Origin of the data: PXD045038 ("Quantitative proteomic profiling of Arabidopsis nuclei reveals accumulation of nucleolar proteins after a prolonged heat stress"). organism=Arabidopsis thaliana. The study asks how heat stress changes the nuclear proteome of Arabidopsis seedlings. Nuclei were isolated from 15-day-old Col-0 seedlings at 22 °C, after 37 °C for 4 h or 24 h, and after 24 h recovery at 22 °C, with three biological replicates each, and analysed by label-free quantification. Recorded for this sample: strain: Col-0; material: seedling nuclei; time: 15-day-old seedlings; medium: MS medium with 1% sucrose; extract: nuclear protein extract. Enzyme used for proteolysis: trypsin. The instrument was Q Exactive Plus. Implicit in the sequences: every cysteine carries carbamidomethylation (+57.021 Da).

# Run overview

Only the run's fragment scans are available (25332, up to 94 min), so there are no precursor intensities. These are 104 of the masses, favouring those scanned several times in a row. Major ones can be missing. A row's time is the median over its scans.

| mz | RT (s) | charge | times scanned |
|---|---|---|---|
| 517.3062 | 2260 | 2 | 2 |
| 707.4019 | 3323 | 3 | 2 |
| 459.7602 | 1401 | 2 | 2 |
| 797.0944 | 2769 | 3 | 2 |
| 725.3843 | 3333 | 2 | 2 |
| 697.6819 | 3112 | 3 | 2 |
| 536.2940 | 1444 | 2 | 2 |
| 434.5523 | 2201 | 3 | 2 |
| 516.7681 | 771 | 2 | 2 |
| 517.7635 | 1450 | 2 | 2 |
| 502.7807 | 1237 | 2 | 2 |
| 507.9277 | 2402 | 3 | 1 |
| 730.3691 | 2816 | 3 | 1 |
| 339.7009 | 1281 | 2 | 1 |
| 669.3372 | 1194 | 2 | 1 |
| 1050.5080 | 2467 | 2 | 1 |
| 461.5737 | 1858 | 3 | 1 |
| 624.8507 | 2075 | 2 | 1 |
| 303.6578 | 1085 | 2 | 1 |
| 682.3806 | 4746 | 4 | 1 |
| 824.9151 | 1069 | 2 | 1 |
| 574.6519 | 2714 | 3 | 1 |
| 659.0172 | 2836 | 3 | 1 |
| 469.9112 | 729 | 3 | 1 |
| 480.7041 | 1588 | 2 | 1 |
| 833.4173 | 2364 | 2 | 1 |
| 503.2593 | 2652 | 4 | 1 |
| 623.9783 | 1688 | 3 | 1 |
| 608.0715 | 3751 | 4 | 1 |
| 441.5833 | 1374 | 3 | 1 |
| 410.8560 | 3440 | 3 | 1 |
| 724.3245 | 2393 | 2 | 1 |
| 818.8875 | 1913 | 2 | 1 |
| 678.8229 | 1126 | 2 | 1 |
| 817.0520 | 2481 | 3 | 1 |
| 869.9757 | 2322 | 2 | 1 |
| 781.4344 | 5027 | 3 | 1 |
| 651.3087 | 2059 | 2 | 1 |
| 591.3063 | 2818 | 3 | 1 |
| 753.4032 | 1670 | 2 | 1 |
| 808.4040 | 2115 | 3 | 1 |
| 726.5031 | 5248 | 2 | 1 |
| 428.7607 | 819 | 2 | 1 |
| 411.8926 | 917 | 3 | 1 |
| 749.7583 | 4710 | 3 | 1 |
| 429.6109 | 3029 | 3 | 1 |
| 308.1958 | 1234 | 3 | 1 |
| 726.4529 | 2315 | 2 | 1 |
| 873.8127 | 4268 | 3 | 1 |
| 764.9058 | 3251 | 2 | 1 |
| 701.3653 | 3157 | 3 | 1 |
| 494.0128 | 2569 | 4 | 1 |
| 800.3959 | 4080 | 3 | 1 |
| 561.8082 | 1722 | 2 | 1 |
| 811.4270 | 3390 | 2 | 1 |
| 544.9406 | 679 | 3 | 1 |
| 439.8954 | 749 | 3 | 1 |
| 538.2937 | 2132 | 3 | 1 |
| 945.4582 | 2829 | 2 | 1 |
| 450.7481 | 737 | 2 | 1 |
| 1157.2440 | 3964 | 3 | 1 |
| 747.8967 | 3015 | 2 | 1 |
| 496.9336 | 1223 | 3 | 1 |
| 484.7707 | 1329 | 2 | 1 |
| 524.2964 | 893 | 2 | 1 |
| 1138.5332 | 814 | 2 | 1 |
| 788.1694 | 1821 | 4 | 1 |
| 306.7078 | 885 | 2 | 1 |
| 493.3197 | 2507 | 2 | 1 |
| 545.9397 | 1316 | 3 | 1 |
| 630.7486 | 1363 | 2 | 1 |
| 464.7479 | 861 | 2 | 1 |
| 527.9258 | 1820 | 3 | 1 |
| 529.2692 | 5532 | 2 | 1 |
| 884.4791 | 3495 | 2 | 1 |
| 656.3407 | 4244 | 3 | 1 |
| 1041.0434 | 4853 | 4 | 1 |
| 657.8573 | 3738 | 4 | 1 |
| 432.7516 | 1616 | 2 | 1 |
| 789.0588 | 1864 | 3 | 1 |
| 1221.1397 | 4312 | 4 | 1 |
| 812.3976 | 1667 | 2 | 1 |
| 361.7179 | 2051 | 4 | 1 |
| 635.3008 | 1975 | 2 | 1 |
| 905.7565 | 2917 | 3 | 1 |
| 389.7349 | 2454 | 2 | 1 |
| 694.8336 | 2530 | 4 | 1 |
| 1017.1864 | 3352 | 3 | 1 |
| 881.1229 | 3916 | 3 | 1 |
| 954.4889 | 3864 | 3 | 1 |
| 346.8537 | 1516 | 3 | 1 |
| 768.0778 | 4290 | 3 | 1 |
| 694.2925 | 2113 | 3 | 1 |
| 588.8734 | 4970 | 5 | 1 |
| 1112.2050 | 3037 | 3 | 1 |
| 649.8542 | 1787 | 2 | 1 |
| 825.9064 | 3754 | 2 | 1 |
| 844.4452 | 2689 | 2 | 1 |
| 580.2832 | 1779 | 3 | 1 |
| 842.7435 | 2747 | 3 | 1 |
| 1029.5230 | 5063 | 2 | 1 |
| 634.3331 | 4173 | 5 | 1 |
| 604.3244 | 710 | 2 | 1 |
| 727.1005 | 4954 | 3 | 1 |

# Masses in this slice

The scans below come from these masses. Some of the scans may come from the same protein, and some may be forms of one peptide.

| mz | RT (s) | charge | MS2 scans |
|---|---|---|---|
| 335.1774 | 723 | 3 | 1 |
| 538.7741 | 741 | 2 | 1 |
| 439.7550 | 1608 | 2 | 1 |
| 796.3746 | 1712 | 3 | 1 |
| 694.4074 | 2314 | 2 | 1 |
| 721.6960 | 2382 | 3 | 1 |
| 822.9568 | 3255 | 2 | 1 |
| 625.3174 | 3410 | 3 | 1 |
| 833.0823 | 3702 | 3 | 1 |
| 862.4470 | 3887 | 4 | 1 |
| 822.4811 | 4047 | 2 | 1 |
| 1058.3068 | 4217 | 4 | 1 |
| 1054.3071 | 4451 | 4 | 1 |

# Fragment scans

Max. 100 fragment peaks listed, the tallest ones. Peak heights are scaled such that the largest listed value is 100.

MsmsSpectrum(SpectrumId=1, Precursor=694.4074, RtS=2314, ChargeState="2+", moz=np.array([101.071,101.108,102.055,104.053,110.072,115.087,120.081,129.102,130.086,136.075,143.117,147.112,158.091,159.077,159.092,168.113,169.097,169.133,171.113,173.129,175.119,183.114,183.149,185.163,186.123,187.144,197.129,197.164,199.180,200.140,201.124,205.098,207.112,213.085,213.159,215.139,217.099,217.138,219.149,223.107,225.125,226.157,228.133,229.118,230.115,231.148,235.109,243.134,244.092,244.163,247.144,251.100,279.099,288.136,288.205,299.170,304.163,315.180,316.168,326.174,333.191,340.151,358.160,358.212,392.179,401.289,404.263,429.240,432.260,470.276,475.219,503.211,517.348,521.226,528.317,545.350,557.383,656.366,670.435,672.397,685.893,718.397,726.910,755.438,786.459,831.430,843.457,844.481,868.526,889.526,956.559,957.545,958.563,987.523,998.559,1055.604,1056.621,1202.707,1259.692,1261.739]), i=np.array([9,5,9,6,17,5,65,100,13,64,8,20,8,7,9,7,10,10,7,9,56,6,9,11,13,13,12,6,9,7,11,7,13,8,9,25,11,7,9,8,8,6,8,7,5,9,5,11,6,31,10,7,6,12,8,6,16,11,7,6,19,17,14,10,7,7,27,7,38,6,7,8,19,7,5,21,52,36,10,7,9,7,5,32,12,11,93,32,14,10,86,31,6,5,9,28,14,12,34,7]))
Peak assignments: 175.119 y1+ +R | 288.205 y2+ +L | 401.289 y3+ +L | 557.383 y5+ +GV | 672.397 y6+ +D | 786.459 y7+ +N | 843.457 y8+ +G | 956.559 y9+ +L | 1055.604 y10+ +V | 528.317 y10++ | 1202.707 y11+ +F | 1259.692 y12+ +G | 186.123 b2+ +KG | 333.191 b3+ +F | 432.260 b4+ +V | 545.350 b5+ +L | 831.430 b8+ +GND | 987.523 b10+ +GV | 158.091 y1-NH3+ | 168.113 b2-H2O+ | 169.097 b2-NH3+ | 315.180 b3-H2O+ | 316.168 b3-NH3+ | 101.108 a1+ | 404.263 a4+ | 517.348 a5+ | 685.893 parent-NH3++ | 304.163 internal GFV | 120.081 imm. F
Peptide candidates:
- KGFVLGNDGVLLR (very high, 99%)
From: Photosystem II stability/assembly factor HCF136, chloroplastic (HCF136, O82660)
Another precursor seems to contribute: ELDYLVGAVANPK [z=2] - 147.112 y1+ | 243.134 b2+ | 244.163 y2+ | 358.160 b3+ | 521.226 b4+ | 755.438 y8+ | 868.526 y9+

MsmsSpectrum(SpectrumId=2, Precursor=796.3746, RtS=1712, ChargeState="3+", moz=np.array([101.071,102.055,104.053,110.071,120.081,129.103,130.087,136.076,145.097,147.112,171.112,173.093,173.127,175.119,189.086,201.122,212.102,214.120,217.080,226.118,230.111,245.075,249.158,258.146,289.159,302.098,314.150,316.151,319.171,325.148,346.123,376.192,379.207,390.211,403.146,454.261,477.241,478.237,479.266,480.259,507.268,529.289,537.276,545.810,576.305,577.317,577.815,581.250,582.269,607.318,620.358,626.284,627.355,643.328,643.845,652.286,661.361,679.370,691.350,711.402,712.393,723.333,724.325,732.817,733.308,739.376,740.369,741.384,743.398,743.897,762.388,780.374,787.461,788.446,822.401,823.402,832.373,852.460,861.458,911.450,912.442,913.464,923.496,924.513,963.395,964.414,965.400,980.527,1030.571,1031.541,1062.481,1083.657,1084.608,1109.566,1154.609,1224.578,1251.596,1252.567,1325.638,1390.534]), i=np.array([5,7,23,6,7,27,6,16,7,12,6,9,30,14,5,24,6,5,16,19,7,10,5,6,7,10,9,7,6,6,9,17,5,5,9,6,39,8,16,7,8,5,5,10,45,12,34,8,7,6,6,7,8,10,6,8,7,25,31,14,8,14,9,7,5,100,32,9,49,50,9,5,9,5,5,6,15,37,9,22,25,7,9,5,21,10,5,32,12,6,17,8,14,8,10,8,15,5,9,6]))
Peak assignments: 175.119 y1+ +R | 289.159 y2+ +N | 376.192 y3+ +S | 477.241 y4+ +T | 576.305 y5+ +V | 739.376 y6+ +Y | 852.460 y7+ +I | 923.496 y8+ +A | 980.527 y9+ +G | 1109.566 y10+ +E | 1224.578 y11+ +D | 1325.638 y12+ +T | 173.093 b2+ +AT | 832.373 b8+ | 963.395 b9+ +M | 1062.481 b10+ +V | 582.269 b11++ +T | 732.817 b14++ +DEG | 145.097 a2+ | 302.098 internal DEG | 316.151 internal VTD | 346.123 internal TED | 403.146 internal TDEG | 102.055 imm. E | 104.053 imm. M | 136.076 imm. Y
Peptide candidates:
- ATEDKSAEMVTDEGAIYVTSNR (very high, 99%)
From: Photosystem II stability/assembly factor HCF136, chloroplastic (HCF136, O82660)

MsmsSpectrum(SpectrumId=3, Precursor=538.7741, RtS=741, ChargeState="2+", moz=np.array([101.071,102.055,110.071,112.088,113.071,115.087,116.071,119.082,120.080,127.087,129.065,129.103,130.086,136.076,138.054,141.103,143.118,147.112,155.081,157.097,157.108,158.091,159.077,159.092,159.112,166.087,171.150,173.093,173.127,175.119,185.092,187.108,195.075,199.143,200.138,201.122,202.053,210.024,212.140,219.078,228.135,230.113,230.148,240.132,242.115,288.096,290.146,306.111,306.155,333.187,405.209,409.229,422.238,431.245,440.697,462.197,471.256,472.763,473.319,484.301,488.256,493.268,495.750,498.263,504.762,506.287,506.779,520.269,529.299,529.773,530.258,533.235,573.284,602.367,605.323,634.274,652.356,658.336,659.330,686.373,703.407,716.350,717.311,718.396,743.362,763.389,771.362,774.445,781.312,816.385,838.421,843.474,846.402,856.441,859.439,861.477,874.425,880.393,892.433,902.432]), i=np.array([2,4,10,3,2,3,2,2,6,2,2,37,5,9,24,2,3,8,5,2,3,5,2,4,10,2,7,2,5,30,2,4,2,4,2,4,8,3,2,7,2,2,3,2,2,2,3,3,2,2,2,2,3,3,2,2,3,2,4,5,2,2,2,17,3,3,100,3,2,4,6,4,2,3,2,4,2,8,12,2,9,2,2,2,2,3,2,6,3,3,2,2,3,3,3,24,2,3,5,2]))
Peak assignments: 175.119 y1+ +R | 659.330 b5+ | 716.350 b6+ +G | 902.432 b7+ +W | 157.108 y1-H2O+ | 158.091 y1-NH3+ | 743.362 y6-CH4SO+ | 856.441 y7-CH4SO+ | 652.356 b6-CH4SO+ | 506.779 parent-CH4SO++ | 529.773 parent-H2O++ | 530.258 parent-NH3++ | 101.071 imm. Q | 112.088 imm. R-NH3 | 159.092 imm. W
Peptide candidates:
- RIQNM[Oxidation]GWR (high, 85%)
- other (very low, 15%)
From: Photosystem II stability/assembly factor HCF136, chloroplastic (HCF136, O82660)

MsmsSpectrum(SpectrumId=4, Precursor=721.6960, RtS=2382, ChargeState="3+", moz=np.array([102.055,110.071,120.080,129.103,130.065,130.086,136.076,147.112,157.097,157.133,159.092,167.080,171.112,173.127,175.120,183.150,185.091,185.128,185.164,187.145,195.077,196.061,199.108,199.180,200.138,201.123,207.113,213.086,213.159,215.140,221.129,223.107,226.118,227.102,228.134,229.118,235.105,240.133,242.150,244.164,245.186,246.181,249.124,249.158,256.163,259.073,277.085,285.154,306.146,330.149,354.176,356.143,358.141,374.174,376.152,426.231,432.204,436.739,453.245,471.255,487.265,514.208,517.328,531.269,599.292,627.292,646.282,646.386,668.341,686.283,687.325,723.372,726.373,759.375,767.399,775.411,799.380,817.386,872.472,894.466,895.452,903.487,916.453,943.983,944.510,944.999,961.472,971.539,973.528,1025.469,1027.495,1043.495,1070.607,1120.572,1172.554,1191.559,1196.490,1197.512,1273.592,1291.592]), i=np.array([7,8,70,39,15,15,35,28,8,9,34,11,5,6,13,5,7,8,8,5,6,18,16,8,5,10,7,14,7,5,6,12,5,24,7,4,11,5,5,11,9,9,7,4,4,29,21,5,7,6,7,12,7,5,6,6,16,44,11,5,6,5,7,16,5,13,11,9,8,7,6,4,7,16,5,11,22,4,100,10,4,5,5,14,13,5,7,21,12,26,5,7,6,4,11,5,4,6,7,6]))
Peak assignments: 147.112 y1+ +K | 246.181 y2+ +V | 517.328 y5+ +SAL | 646.386 y6+ +E | 775.411 y7+ +E | 872.472 y8+ +P | 436.739 y8++ | 973.528 y9+ +T | 487.265 y9++ | 1120.572 y10+ +F | 894.466 y16++ | 943.983 y17++ +V | 277.085 b2+ +EM[Oxidation] | 376.152 b3+ +V | 817.386 b7+ | 1043.495 b9+ +PE | 1291.592 b11+ +FT | 129.103 y1-H2O+ | 130.086 y1-NH3+ | 213.086 b2-CH4SO+ | 259.073 b2-H2O+ | 358.141 b3-H2O+ | 686.283 b6-H2O+ | 799.380 b7-H2O+ | 1025.469 b9-H2O+ | 1172.554 b10-H2O+ | 1273.592 b11-H2O+ | 102.055 a1+ | 157.097 internal VG | 157.133 internal AL-CO | 171.112 internal TP-CO | 185.128 internal AL | 185.164 internal LV-CO | 199.108 internal TP | 213.159 internal LV | 221.129 internal FT-CO | 227.102 internal PE | 249.124 internal FT | 356.143 internal PEE | 120.080 imm. F
Peptide candidates:
- EM[Oxidation]VGDRLPEFTPEESALVK (very high, 99%)
From: Myrosinase 5 (TGG5, Q3ECS3)

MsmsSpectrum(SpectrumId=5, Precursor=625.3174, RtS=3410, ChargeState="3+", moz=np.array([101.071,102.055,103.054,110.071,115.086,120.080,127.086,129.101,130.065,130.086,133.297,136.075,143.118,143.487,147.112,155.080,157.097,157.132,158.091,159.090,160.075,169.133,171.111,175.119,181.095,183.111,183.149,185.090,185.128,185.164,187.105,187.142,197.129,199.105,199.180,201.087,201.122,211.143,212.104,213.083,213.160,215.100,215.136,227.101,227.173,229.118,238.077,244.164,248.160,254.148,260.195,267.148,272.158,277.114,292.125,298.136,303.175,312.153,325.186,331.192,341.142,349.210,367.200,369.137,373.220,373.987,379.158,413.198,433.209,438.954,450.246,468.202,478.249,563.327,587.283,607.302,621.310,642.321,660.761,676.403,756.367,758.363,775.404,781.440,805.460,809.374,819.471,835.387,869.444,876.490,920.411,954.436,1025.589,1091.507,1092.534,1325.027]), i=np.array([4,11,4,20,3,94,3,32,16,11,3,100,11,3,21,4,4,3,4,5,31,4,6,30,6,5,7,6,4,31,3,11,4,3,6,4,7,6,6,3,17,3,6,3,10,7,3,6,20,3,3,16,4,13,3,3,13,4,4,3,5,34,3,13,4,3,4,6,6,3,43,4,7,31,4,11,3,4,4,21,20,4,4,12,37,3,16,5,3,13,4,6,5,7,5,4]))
Peak assignments: 175.119 y1+ +R | 303.175 y2+ +Q | 450.246 y3+ +F | 563.327 y4+ +L | 676.403 y5+ +L | 805.460 y6+ +E | 876.490 y7+ +A | 213.160 b2+ +IV | 835.387 b7+ | 158.091 y1-NH3+ | 758.363 y12-NH3++ | 185.164 a2+ | 199.180 internal LL-CO | 201.087 internal AE | 201.122 internal VE-CO | 227.173 internal LL | 229.118 internal VE | 379.158 internal YTN | 101.071 imm. Q | 102.055 imm. E | 120.080 imm. F | 136.075 imm. Y
Peptide candidates:
- IVEDYTNYAELLFQR (very high, 99%)
From: Myrosinase 5 (TGG5, Q3ECS3) (or a close relative)

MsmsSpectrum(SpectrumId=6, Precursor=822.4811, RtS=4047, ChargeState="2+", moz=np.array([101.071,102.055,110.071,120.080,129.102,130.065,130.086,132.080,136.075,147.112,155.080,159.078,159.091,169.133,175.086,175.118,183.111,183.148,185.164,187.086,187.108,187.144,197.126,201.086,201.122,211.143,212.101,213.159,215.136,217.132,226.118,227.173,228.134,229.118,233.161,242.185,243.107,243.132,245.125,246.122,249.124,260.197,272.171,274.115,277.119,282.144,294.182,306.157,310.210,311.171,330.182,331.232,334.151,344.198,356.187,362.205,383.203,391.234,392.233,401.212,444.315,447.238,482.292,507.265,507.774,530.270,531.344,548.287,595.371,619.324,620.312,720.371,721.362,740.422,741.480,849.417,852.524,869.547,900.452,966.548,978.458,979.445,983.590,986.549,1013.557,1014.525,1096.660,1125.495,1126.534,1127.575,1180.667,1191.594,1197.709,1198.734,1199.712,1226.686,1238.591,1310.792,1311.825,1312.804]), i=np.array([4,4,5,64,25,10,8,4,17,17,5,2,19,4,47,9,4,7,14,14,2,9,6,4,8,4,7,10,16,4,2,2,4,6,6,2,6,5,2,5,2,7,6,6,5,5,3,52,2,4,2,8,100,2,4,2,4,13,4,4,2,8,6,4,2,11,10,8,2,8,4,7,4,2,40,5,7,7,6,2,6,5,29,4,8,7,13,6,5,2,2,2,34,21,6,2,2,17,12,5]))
Peak assignments: 147.112 y1+ +K | 260.197 y2+ +L | 331.232 y3+ +A | 444.315 y4+ +L | 531.344 y5+ +S | 741.480 y7+ +PL | 869.547 y8+ +Q | 983.590 y9+ +N | 1096.660 y10+ +L | 1197.709 y11+ +T | 1310.792 y12+ +I | 334.151 b2+ +FW | 447.238 b3+ +I | 548.287 b4+ +T | 129.102 y1-H2O+ | 130.086 y1-NH3+ | 242.185 y2-H2O+ | 852.524 y8-NH3+ | 966.548 y9-NH3+ | 1180.667 y11-NH3+ | 740.422 y13-NH3++ | 530.270 b4-H2O+ | 306.157 a2+ | 183.111 internal LS-H2O | 183.148 internal PL-CO | 187.144 internal IT-CO | 197.126 internal IT-H2O | 201.122 internal LS | 211.143 internal PL | 215.136 internal IT | 226.118 internal QP | 228.134 internal LN | 243.107 internal NQ | 356.187 internal LNQ | 482.292 internal PLSLA | 101.071 imm. Q | 120.080 imm. F | 159.091 imm. W
Peptide candidates:
- FWITLNQPLSLALK (very high, 99%)
From: Myrosinase 5 (TGG5, Q3ECS3)

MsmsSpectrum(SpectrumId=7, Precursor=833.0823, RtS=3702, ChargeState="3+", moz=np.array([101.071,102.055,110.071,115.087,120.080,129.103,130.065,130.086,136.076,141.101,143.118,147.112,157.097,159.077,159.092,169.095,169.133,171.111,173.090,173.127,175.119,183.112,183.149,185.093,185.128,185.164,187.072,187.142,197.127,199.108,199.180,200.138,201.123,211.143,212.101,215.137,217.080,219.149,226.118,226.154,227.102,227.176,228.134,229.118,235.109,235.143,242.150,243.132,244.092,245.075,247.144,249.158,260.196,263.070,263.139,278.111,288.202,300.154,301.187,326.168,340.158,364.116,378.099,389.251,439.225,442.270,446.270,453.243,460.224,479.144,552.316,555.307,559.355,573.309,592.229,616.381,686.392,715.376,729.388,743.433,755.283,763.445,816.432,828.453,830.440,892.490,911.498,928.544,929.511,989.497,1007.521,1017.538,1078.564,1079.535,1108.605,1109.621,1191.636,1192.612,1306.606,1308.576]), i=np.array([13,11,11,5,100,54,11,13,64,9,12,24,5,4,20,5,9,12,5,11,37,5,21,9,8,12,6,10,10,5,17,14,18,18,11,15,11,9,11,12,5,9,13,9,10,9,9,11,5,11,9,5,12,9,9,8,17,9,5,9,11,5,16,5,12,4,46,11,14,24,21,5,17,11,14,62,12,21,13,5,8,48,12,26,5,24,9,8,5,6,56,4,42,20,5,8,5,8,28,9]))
Peak assignments: 175.119 y1+ +R | 288.202 y2+ +L | 389.251 y3+ +T | 446.270 y4+ +G | 559.355 y5+ +I | 616.381 y6+ +G | 763.445 y7+ +F | 892.490 y8+ +E | 1007.521 y9+ +D | 1078.564 y10+ +A | 1191.636 y11+ +L | 197.127 b2+ +VP | 439.225 b4+ +NQ | 552.316 b5+ +L | 715.376 b6+ +Y | 828.453 b7+ +L | 929.511 b8+ +T | 1306.606 b11+ +M[Oxidation]DD | 989.497 y9-H2O+ | 911.498 b8-H2O+ | 169.133 a2+ | 143.118 internal GI-CO | 159.077 internal GT | 171.111 internal GI | 185.128 internal LA | 187.072 internal AD | 187.142 internal LT-CO | 201.123 internal DL-CO | 212.101 internal PN | 215.137 internal LT | 217.080 internal DE-CO | 228.134 internal GIG | 229.118 internal DL | 242.150 internal QL | 245.075 internal DE | 263.070 internal M[Oxidation]D | 300.154 internal DLA | 364.116 internal TM[Oxidation]D | 378.099 internal M[Oxidation]DD | 453.243 internal PNQL | 479.144 internal TM[Oxidation]DD | 101.071 imm. Q | 102.055 imm. E | 120.080 imm. F | 136.076 imm. Y
Peptide candidates:
- VPNQLYLTM[Oxidation]DDLADEFGIGTLR (very high, 99%)
From: Assimilatory sulfite reductase (ferredoxin), chloroplastic (SIR, Q9LZ66)

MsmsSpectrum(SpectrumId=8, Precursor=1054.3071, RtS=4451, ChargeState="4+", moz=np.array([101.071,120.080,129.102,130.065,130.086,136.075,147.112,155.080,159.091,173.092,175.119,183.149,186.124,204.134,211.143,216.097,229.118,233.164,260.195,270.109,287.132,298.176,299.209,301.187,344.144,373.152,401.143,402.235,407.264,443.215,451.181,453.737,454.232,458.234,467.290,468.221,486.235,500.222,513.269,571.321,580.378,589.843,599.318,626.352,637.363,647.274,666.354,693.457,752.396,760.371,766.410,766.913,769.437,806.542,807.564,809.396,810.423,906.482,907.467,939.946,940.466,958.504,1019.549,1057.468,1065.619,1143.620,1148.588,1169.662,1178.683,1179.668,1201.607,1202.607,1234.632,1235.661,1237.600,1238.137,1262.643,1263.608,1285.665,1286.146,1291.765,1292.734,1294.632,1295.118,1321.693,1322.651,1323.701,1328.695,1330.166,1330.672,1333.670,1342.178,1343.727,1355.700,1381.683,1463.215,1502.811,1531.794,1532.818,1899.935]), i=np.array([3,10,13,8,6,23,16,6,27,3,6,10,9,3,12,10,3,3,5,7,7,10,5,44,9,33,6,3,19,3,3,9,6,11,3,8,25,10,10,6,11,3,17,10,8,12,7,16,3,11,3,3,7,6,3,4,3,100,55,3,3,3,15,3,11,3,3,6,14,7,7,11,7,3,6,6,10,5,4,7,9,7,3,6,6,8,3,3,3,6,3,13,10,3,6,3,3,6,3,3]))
Peak assignments: 147.112 y1+ +K | 260.195 y2+ +I | 407.264 y3+ +F | 204.134 y3++ | 637.363 y5+ +MV | 752.396 y6+ +D | 906.482 y8+ +PG | 453.737 y8++ | 1019.549 y9+ +L | 1234.632 y11+ +SQ | 1321.693 y12+ +S | 1531.794 y14+ +PL | 766.410 y14++ | 958.504 y17++ +DRI | 1201.607 y21++ | 1294.632 y23++ +DA | 1330.166 y24++ +A | 373.152 b3+ +EGW | 486.235 b4+ +I | 599.318 b5+ +I | 1065.619 b10+ | 1178.683 b11+ +L | 589.843 b11++ | 1291.765 b12+ +L | 1285.665 b23++ | 1342.178 b24++ +I | 129.102 y1-H2O+ | 130.086 y1-NH3+ | 1286.146 y23-NH3++ | 468.221 b4-H2O+ | 769.437 b14-H2O++ | 1333.670 b24-NH3++ | 1381.683 b25-H2O++ | 458.234 a4+ | 571.321 a5+ | 155.080 internal PG | 173.092 internal TA | 183.149 internal IP-CO | 186.124 internal GK | 211.143 internal IP | 216.097 internal SQ | 270.109 internal PGD | 298.176 internal PLS | 299.209 internal IGK | 401.143 internal PGDM | 451.181 internal YTAD | 101.071 imm. Q | 120.080 imm. F | 136.075 imm. Y | 159.091 imm. W | 766.913 y14++ isotope | 1330.672 y24++ isotope
Peptide candidates:
- EGWIIGKPAILLYTADAGENWDRIPLSSQLPGDMVFIK (very high, 99%)
From: Photosystem II stability/assembly factor HCF136, chloroplastic (HCF136, O82660)

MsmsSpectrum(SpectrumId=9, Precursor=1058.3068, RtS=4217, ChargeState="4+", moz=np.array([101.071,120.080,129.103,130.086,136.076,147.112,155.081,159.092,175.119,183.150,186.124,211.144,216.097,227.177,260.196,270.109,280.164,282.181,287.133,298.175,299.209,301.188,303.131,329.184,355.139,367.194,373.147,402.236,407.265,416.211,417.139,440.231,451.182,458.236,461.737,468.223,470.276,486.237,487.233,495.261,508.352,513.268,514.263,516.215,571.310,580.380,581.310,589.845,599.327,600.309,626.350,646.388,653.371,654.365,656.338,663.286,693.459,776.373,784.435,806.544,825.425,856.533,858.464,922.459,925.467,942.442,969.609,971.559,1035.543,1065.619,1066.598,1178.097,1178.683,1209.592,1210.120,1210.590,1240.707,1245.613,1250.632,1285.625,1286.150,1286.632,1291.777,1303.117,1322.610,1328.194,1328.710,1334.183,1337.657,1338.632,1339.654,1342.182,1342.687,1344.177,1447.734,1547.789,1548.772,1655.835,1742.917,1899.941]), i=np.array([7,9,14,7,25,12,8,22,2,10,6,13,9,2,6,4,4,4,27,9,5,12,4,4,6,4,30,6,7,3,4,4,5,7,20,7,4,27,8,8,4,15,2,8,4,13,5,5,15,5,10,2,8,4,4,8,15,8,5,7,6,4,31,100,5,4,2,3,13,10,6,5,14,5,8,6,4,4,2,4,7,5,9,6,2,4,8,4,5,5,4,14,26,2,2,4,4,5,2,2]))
Against scan 8, the neutral mass is about 16.00 Da heavier. The peaks in common include scan 8's b10+, b11+, b11++, b12+, b24++, y1+, y2+ and y3+. Moved by the same mass, divided by the ion's charge: scan 8's y5+ to 653.371, y8++ to 461.737, y9+ to 1035.543, y11+ to 1250.632, y14+ to 1547.789.
Peak assignments: 147.112 y1+ +K | 260.196 y2+ +I | 407.265 y3+ +F | 653.371 y5+ +M[Oxidation]V | 825.425 y7+ +GD | 922.459 y8+ +P | 461.737 y8++ | 1035.543 y9+ +L | 1250.632 y11+ +SQ | 1337.657 y12+ +S | 1547.789 y14+ +PL | 1209.592 y21++ | 373.147 b3+ +EGW | 486.237 b4+ +I | 599.327 b5+ +I | 656.338 b6+ +G | 784.435 b7+ +K | 1065.619 b10+ +PAI | 1178.683 b11+ +L | 589.845 b11++ | 1291.777 b12+ +L | 646.388 b12++ | 1342.182 b24++ | 129.103 y1-H2O+ | 130.086 y1-NH3+ | 858.464 y8-CH4SO+ | 355.139 b3-H2O+ | 468.223 b4-H2O+ | 581.310 b5-H2O+ | 458.236 a4+ | 155.081 internal PG | 183.150 internal IP-CO | 186.124 internal GK | 211.144 internal IP | 216.097 internal SQ | 227.177 internal II | 270.109 internal PGD | 280.164 internal PLS-H2O | 282.181 internal PAI | 298.175 internal PLS | 303.131 internal SSQ | 416.211 internal LSSQ | 417.139 internal PGDM[Oxidation] | 451.182 internal YTAD | 470.276 internal GWII | 513.268 internal PLSSQ | 626.350 internal PLSSQL | 101.071 imm. Q | 120.080 imm. F | 136.076 imm. Y | 159.092 imm. W | 1342.687 b24++ isotope
Peptide candidates:
- EGWIIGKPAILLYTADAGENWDRIPLSSQLPGDM[Oxidation]VFIK (very high, 99%)
From: Photosystem II stability/assembly factor HCF136, chloroplastic (HCF136, O82660)

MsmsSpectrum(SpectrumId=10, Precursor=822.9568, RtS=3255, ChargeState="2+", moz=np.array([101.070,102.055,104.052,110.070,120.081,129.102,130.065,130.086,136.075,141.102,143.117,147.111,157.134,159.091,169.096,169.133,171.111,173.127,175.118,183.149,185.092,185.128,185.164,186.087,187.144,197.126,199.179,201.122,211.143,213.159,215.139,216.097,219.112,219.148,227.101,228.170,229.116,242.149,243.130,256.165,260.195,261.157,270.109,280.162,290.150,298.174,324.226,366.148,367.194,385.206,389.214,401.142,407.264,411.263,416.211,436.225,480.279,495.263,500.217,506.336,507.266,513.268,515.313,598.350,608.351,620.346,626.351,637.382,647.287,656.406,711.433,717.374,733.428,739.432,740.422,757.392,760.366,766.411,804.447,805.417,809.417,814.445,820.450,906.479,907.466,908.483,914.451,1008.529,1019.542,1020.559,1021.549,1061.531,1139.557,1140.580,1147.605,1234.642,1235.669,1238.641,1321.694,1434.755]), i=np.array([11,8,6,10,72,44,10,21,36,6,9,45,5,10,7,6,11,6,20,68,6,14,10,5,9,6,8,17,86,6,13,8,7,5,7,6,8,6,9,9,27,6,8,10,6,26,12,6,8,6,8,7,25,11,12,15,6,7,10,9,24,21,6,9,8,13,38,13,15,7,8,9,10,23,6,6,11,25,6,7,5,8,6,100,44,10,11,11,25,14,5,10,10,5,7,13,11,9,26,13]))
Relative to scan 8, the neutral mass is about 2569.30 Da lighter. The peaks in common include scan 8's y1+, y2+, y3+, y8+, y9+, y11+, y12+ and y14++.
Peak assignments: 147.111 y1+ +K | 260.195 y2+ +I | 407.264 y3+ +F | 506.336 y4+ +V | 637.382 y5+ +M | 809.417 y7+ +GD | 906.479 y8+ +P | 1019.542 y9+ +L | 1147.605 y10+ +Q | 1234.642 y11+ +S | 1321.694 y12+ +S | 1434.755 y13+ +L | 766.411 y14++ +P | 211.143 b2+ +IP | 324.226 b3+ +L | 411.263 b4+ +S | 626.351 b6+ +SQ | 739.432 b7+ +L | 1008.529 b10+ +PGD | 1139.557 b11+ +M | 1238.641 b12+ +V | 129.102 y1-H2O+ | 130.086 y1-NH3+ | 620.346 y5-NH3+ | 757.392 y14-H2O++ | 480.279 b5-H2O+ | 183.149 a2+ | 598.350 a6+ | 711.433 a7+ | 814.445 parent-NH3++ | 173.127 internal LS-CO | 201.122 internal LS | 216.097 internal SQ | 242.149 internal QL | 261.157 internal FI | 270.109 internal PGD | 280.162 internal PLS-H2O | 298.174 internal PLS | 385.206 internal PLSS | 416.211 internal LSSQ | 500.217 internal PGDMV | 101.070 imm. Q | 104.052 imm. M | 120.081 imm. F
Peptide candidates:
- IPLSSQLPGDMVFIK (very high, 99%)
From: Photosystem II stability/assembly factor HCF136, chloroplastic (HCF136, O82660)

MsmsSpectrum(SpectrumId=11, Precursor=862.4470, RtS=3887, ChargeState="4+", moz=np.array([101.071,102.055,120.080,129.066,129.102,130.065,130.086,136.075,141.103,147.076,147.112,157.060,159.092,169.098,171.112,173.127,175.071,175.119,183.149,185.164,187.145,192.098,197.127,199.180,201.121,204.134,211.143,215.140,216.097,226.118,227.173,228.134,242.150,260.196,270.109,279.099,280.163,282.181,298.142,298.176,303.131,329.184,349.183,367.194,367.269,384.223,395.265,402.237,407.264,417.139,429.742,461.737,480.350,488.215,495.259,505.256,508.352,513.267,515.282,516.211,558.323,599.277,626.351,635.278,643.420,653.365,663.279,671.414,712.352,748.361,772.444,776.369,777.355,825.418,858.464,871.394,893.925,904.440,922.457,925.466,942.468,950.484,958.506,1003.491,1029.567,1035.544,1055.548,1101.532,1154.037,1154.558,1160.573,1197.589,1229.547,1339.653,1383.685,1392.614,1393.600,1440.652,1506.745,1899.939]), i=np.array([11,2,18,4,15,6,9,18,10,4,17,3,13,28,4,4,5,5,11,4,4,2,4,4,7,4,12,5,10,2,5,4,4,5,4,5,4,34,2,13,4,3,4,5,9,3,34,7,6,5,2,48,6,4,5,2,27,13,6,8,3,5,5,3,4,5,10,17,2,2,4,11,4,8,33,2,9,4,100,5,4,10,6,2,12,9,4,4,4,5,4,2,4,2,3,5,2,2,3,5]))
Compared with scan 9, the neutral mass is about 783.44 Da lighter. Recurring here: that scan's y1+, y2+, y3+, y5+, y7+, y8+, y8++ and y9+. Shifted by that mass, divided by the ion's charge: that scan's b10+ to 282.181 (b3+ here), b24++ to 950.484 (b17++ here).
Peak assignments: 147.112 y1+ +K | 260.196 y2+ +I | 407.264 y3+ +F | 204.134 y3++ | 653.365 y5+ +M[Oxidation]V | 825.418 y7+ +GD | 922.457 y8+ +P | 461.737 y8++ | 1035.544 y9+ +L | 169.098 b2+ +PA | 282.181 b3+ +I | 395.265 b4+ +L | 508.352 b5+ +L | 671.414 b6+ +Y | 958.506 b9+ +TAD | 1029.567 b10+ +A | 893.925 b16++ | 1899.939 b17+ +I | 950.484 b17++ | 1055.548 b19++ +PL | 129.102 y1-H2O+ | 130.086 y1-NH3+ | 858.464 y8-CH4SO+ | 429.742 y8-CH4SO++ | 1197.589 b22-H2O++ | 141.103 a2+ | 367.269 a4+ | 480.350 a5+ | 129.066 internal AG | 147.076 internal SS-CO | 157.060 internal SS-H2O | 173.127 internal LS-CO | 175.071 internal SS | 183.149 internal IP-CO | 199.180 internal IL-CO | 201.121 internal LS | 211.143 internal IP | 216.097 internal SQ | 227.173 internal IL | 242.150 internal QL | 270.109 internal PGD | 280.163 internal PLS-H2O | 298.176 internal PLS | 303.131 internal SSQ | 513.267 internal PLSSQ | 516.211 internal PGDM[Oxidation]V | 626.351 internal PLSSQL | 663.279 internal PGDM[Oxidation]VF | 101.071 imm. Q | 102.055 imm. E | 120.080 imm. F | 136.075 imm. Y | 159.092 imm. W
Peptide candidates:
- PAILLYTADAGENWDRIPLSSQLPGDM[Oxidation]VFIK (very high, 98%)
From: Photosystem II stability/assembly factor HCF136, chloroplastic (HCF136, O82660)

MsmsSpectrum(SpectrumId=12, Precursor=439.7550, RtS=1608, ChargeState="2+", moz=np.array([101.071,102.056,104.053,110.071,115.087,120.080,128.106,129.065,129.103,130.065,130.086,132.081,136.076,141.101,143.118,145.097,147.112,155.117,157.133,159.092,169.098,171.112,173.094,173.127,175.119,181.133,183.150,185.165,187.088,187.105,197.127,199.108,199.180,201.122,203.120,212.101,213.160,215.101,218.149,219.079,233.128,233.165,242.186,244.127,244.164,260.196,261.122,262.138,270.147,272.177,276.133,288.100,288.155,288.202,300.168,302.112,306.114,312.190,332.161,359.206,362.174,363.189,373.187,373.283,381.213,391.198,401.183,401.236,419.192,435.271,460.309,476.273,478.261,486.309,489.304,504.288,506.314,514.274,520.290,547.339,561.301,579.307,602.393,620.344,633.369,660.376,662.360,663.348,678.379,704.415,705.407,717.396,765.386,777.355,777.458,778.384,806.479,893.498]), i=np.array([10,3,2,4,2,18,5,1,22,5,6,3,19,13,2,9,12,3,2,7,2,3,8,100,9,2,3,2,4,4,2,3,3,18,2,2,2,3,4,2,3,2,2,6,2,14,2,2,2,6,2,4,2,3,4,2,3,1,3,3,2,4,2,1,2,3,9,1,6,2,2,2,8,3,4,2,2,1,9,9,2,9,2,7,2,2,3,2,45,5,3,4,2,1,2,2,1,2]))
Peak assignments: 147.112 y1+ +K | 260.196 y2+ +I | 373.283 y3+ +I | 460.309 y4+ +S | 547.339 y5+ +S | 678.379 y6+ +M | 777.458 y7+ +V | 201.122 b2+ +TV | 332.161 b3+ +M | 419.192 b4+ +S | 129.103 y1-H2O+ | 130.086 y1-NH3+ | 242.186 y2-H2O+ | 660.376 y6-H2O+ | 401.183 b4-H2O+ | 173.127 a2+ | 391.198 a4+ | 219.079 internal MS | 288.155 internal SSI | 401.236 internal SSII | 104.053 imm. M
Peptide candidates:
- TVMSSIIK (very high, 99%)
From: Assimilatory sulfite reductase (ferredoxin), chloroplastic (SIR, Q9LZ66)

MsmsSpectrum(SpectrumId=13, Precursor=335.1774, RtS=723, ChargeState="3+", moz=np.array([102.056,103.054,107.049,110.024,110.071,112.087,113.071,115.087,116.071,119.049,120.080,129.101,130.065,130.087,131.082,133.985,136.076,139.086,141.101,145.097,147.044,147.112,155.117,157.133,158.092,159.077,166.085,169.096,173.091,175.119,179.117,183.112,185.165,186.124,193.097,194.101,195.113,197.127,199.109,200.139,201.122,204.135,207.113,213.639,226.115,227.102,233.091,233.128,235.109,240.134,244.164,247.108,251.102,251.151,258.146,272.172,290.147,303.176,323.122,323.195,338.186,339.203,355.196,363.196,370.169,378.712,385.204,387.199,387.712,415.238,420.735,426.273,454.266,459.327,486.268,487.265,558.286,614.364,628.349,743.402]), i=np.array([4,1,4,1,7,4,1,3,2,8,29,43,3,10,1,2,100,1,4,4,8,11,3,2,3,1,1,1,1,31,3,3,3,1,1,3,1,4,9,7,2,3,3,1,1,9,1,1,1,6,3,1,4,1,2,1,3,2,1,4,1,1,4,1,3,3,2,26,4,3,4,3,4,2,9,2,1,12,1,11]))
Peak assignments: 175.119 y1+ +R | 290.147 y2+ +D | 387.199 y3+ +P | 194.101 y3++ | 486.268 y4+ +V | 614.364 y5+ +K | 743.402 y6+ +E | 420.735 y7++ +P | 158.092 y1-NH3+ | 370.169 y3-NH3+ | 233.128 a2+ | 197.127 internal VP | 199.109 internal PE-CO | 227.102 internal PE | 240.134 internal EK-H2O | 258.146 internal EK | 355.196 internal PEK | 454.266 internal PEKV | 102.056 imm. E | 112.087 imm. R-NH3 | 136.076 imm. Y
Peptide candidates:
- YPEKVPDR (very high, 99%)
From: Myrosinase 5 (TGG5, Q3ECS3) (or a close relative)

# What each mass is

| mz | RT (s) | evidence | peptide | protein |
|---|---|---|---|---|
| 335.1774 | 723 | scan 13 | YPEKVPDR | TGG5 (or a close relative) |
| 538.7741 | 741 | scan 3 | RIQNM[Oxidation]GWR | HCF136 |
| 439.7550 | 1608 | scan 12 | TVMSSIIK | SIR |
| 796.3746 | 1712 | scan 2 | ATEDKSAEMVTDEGAIYVTSNR | HCF136 |
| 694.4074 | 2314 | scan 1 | KGFVLGNDGVLLR | HCF136 |
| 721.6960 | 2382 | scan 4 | EM[Oxidation]VGDRLPEFTPEESALVK | TGG5 |
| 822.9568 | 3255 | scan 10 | IPLSSQLPGDMVFIK | HCF136 |
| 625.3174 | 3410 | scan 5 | IVEDYTNYAELLFQR | TGG5 (or a close relative) |
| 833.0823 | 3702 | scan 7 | VPNQLYLTM[Oxidation]DDLADEFGIGTLR | SIR |
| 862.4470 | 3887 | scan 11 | PAILLYTADAGENWDRIPLSSQLPGDM[Oxidation]VFIK | HCF136 |
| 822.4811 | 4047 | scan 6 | FWITLNQPLSLALK | TGG5 |
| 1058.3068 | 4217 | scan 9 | EGWIIGKPAILLYTADAGENWDRIPLSSQLPGDM[Oxidation]VFIK | HCF136 |
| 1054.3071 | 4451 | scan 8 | EGWIIGKPAILLYTADAGENWDRIPLSSQLPGDMVFIK | HCF136 |

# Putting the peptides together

- Scans 1, 2, 3, 8, 9, 10 and 11: 6 peptides of Photosystem II stability/assembly factor HCF136, chloroplastic (HCF136, O82660). These scans cover residues 156-215, 290-297 and 388-400 of its 403 residues.
- Scans 4, 5, 6 and 13: 4 peptides of Myrosinase 5 (TGG5, Q3ECS3). These scans cover residues 83-90, 184-198, 205-218 and 322-340 of its 511 residues. 2 of the peptides could also come from a close relative.
- Scans 7 and 12: 2 peptides of Assimilatory sulfite reductase (ferredoxin), chloroplastic (SIR, Q9LZ66). These scans cover residues 142-163 and 182-189 of its 642 residues.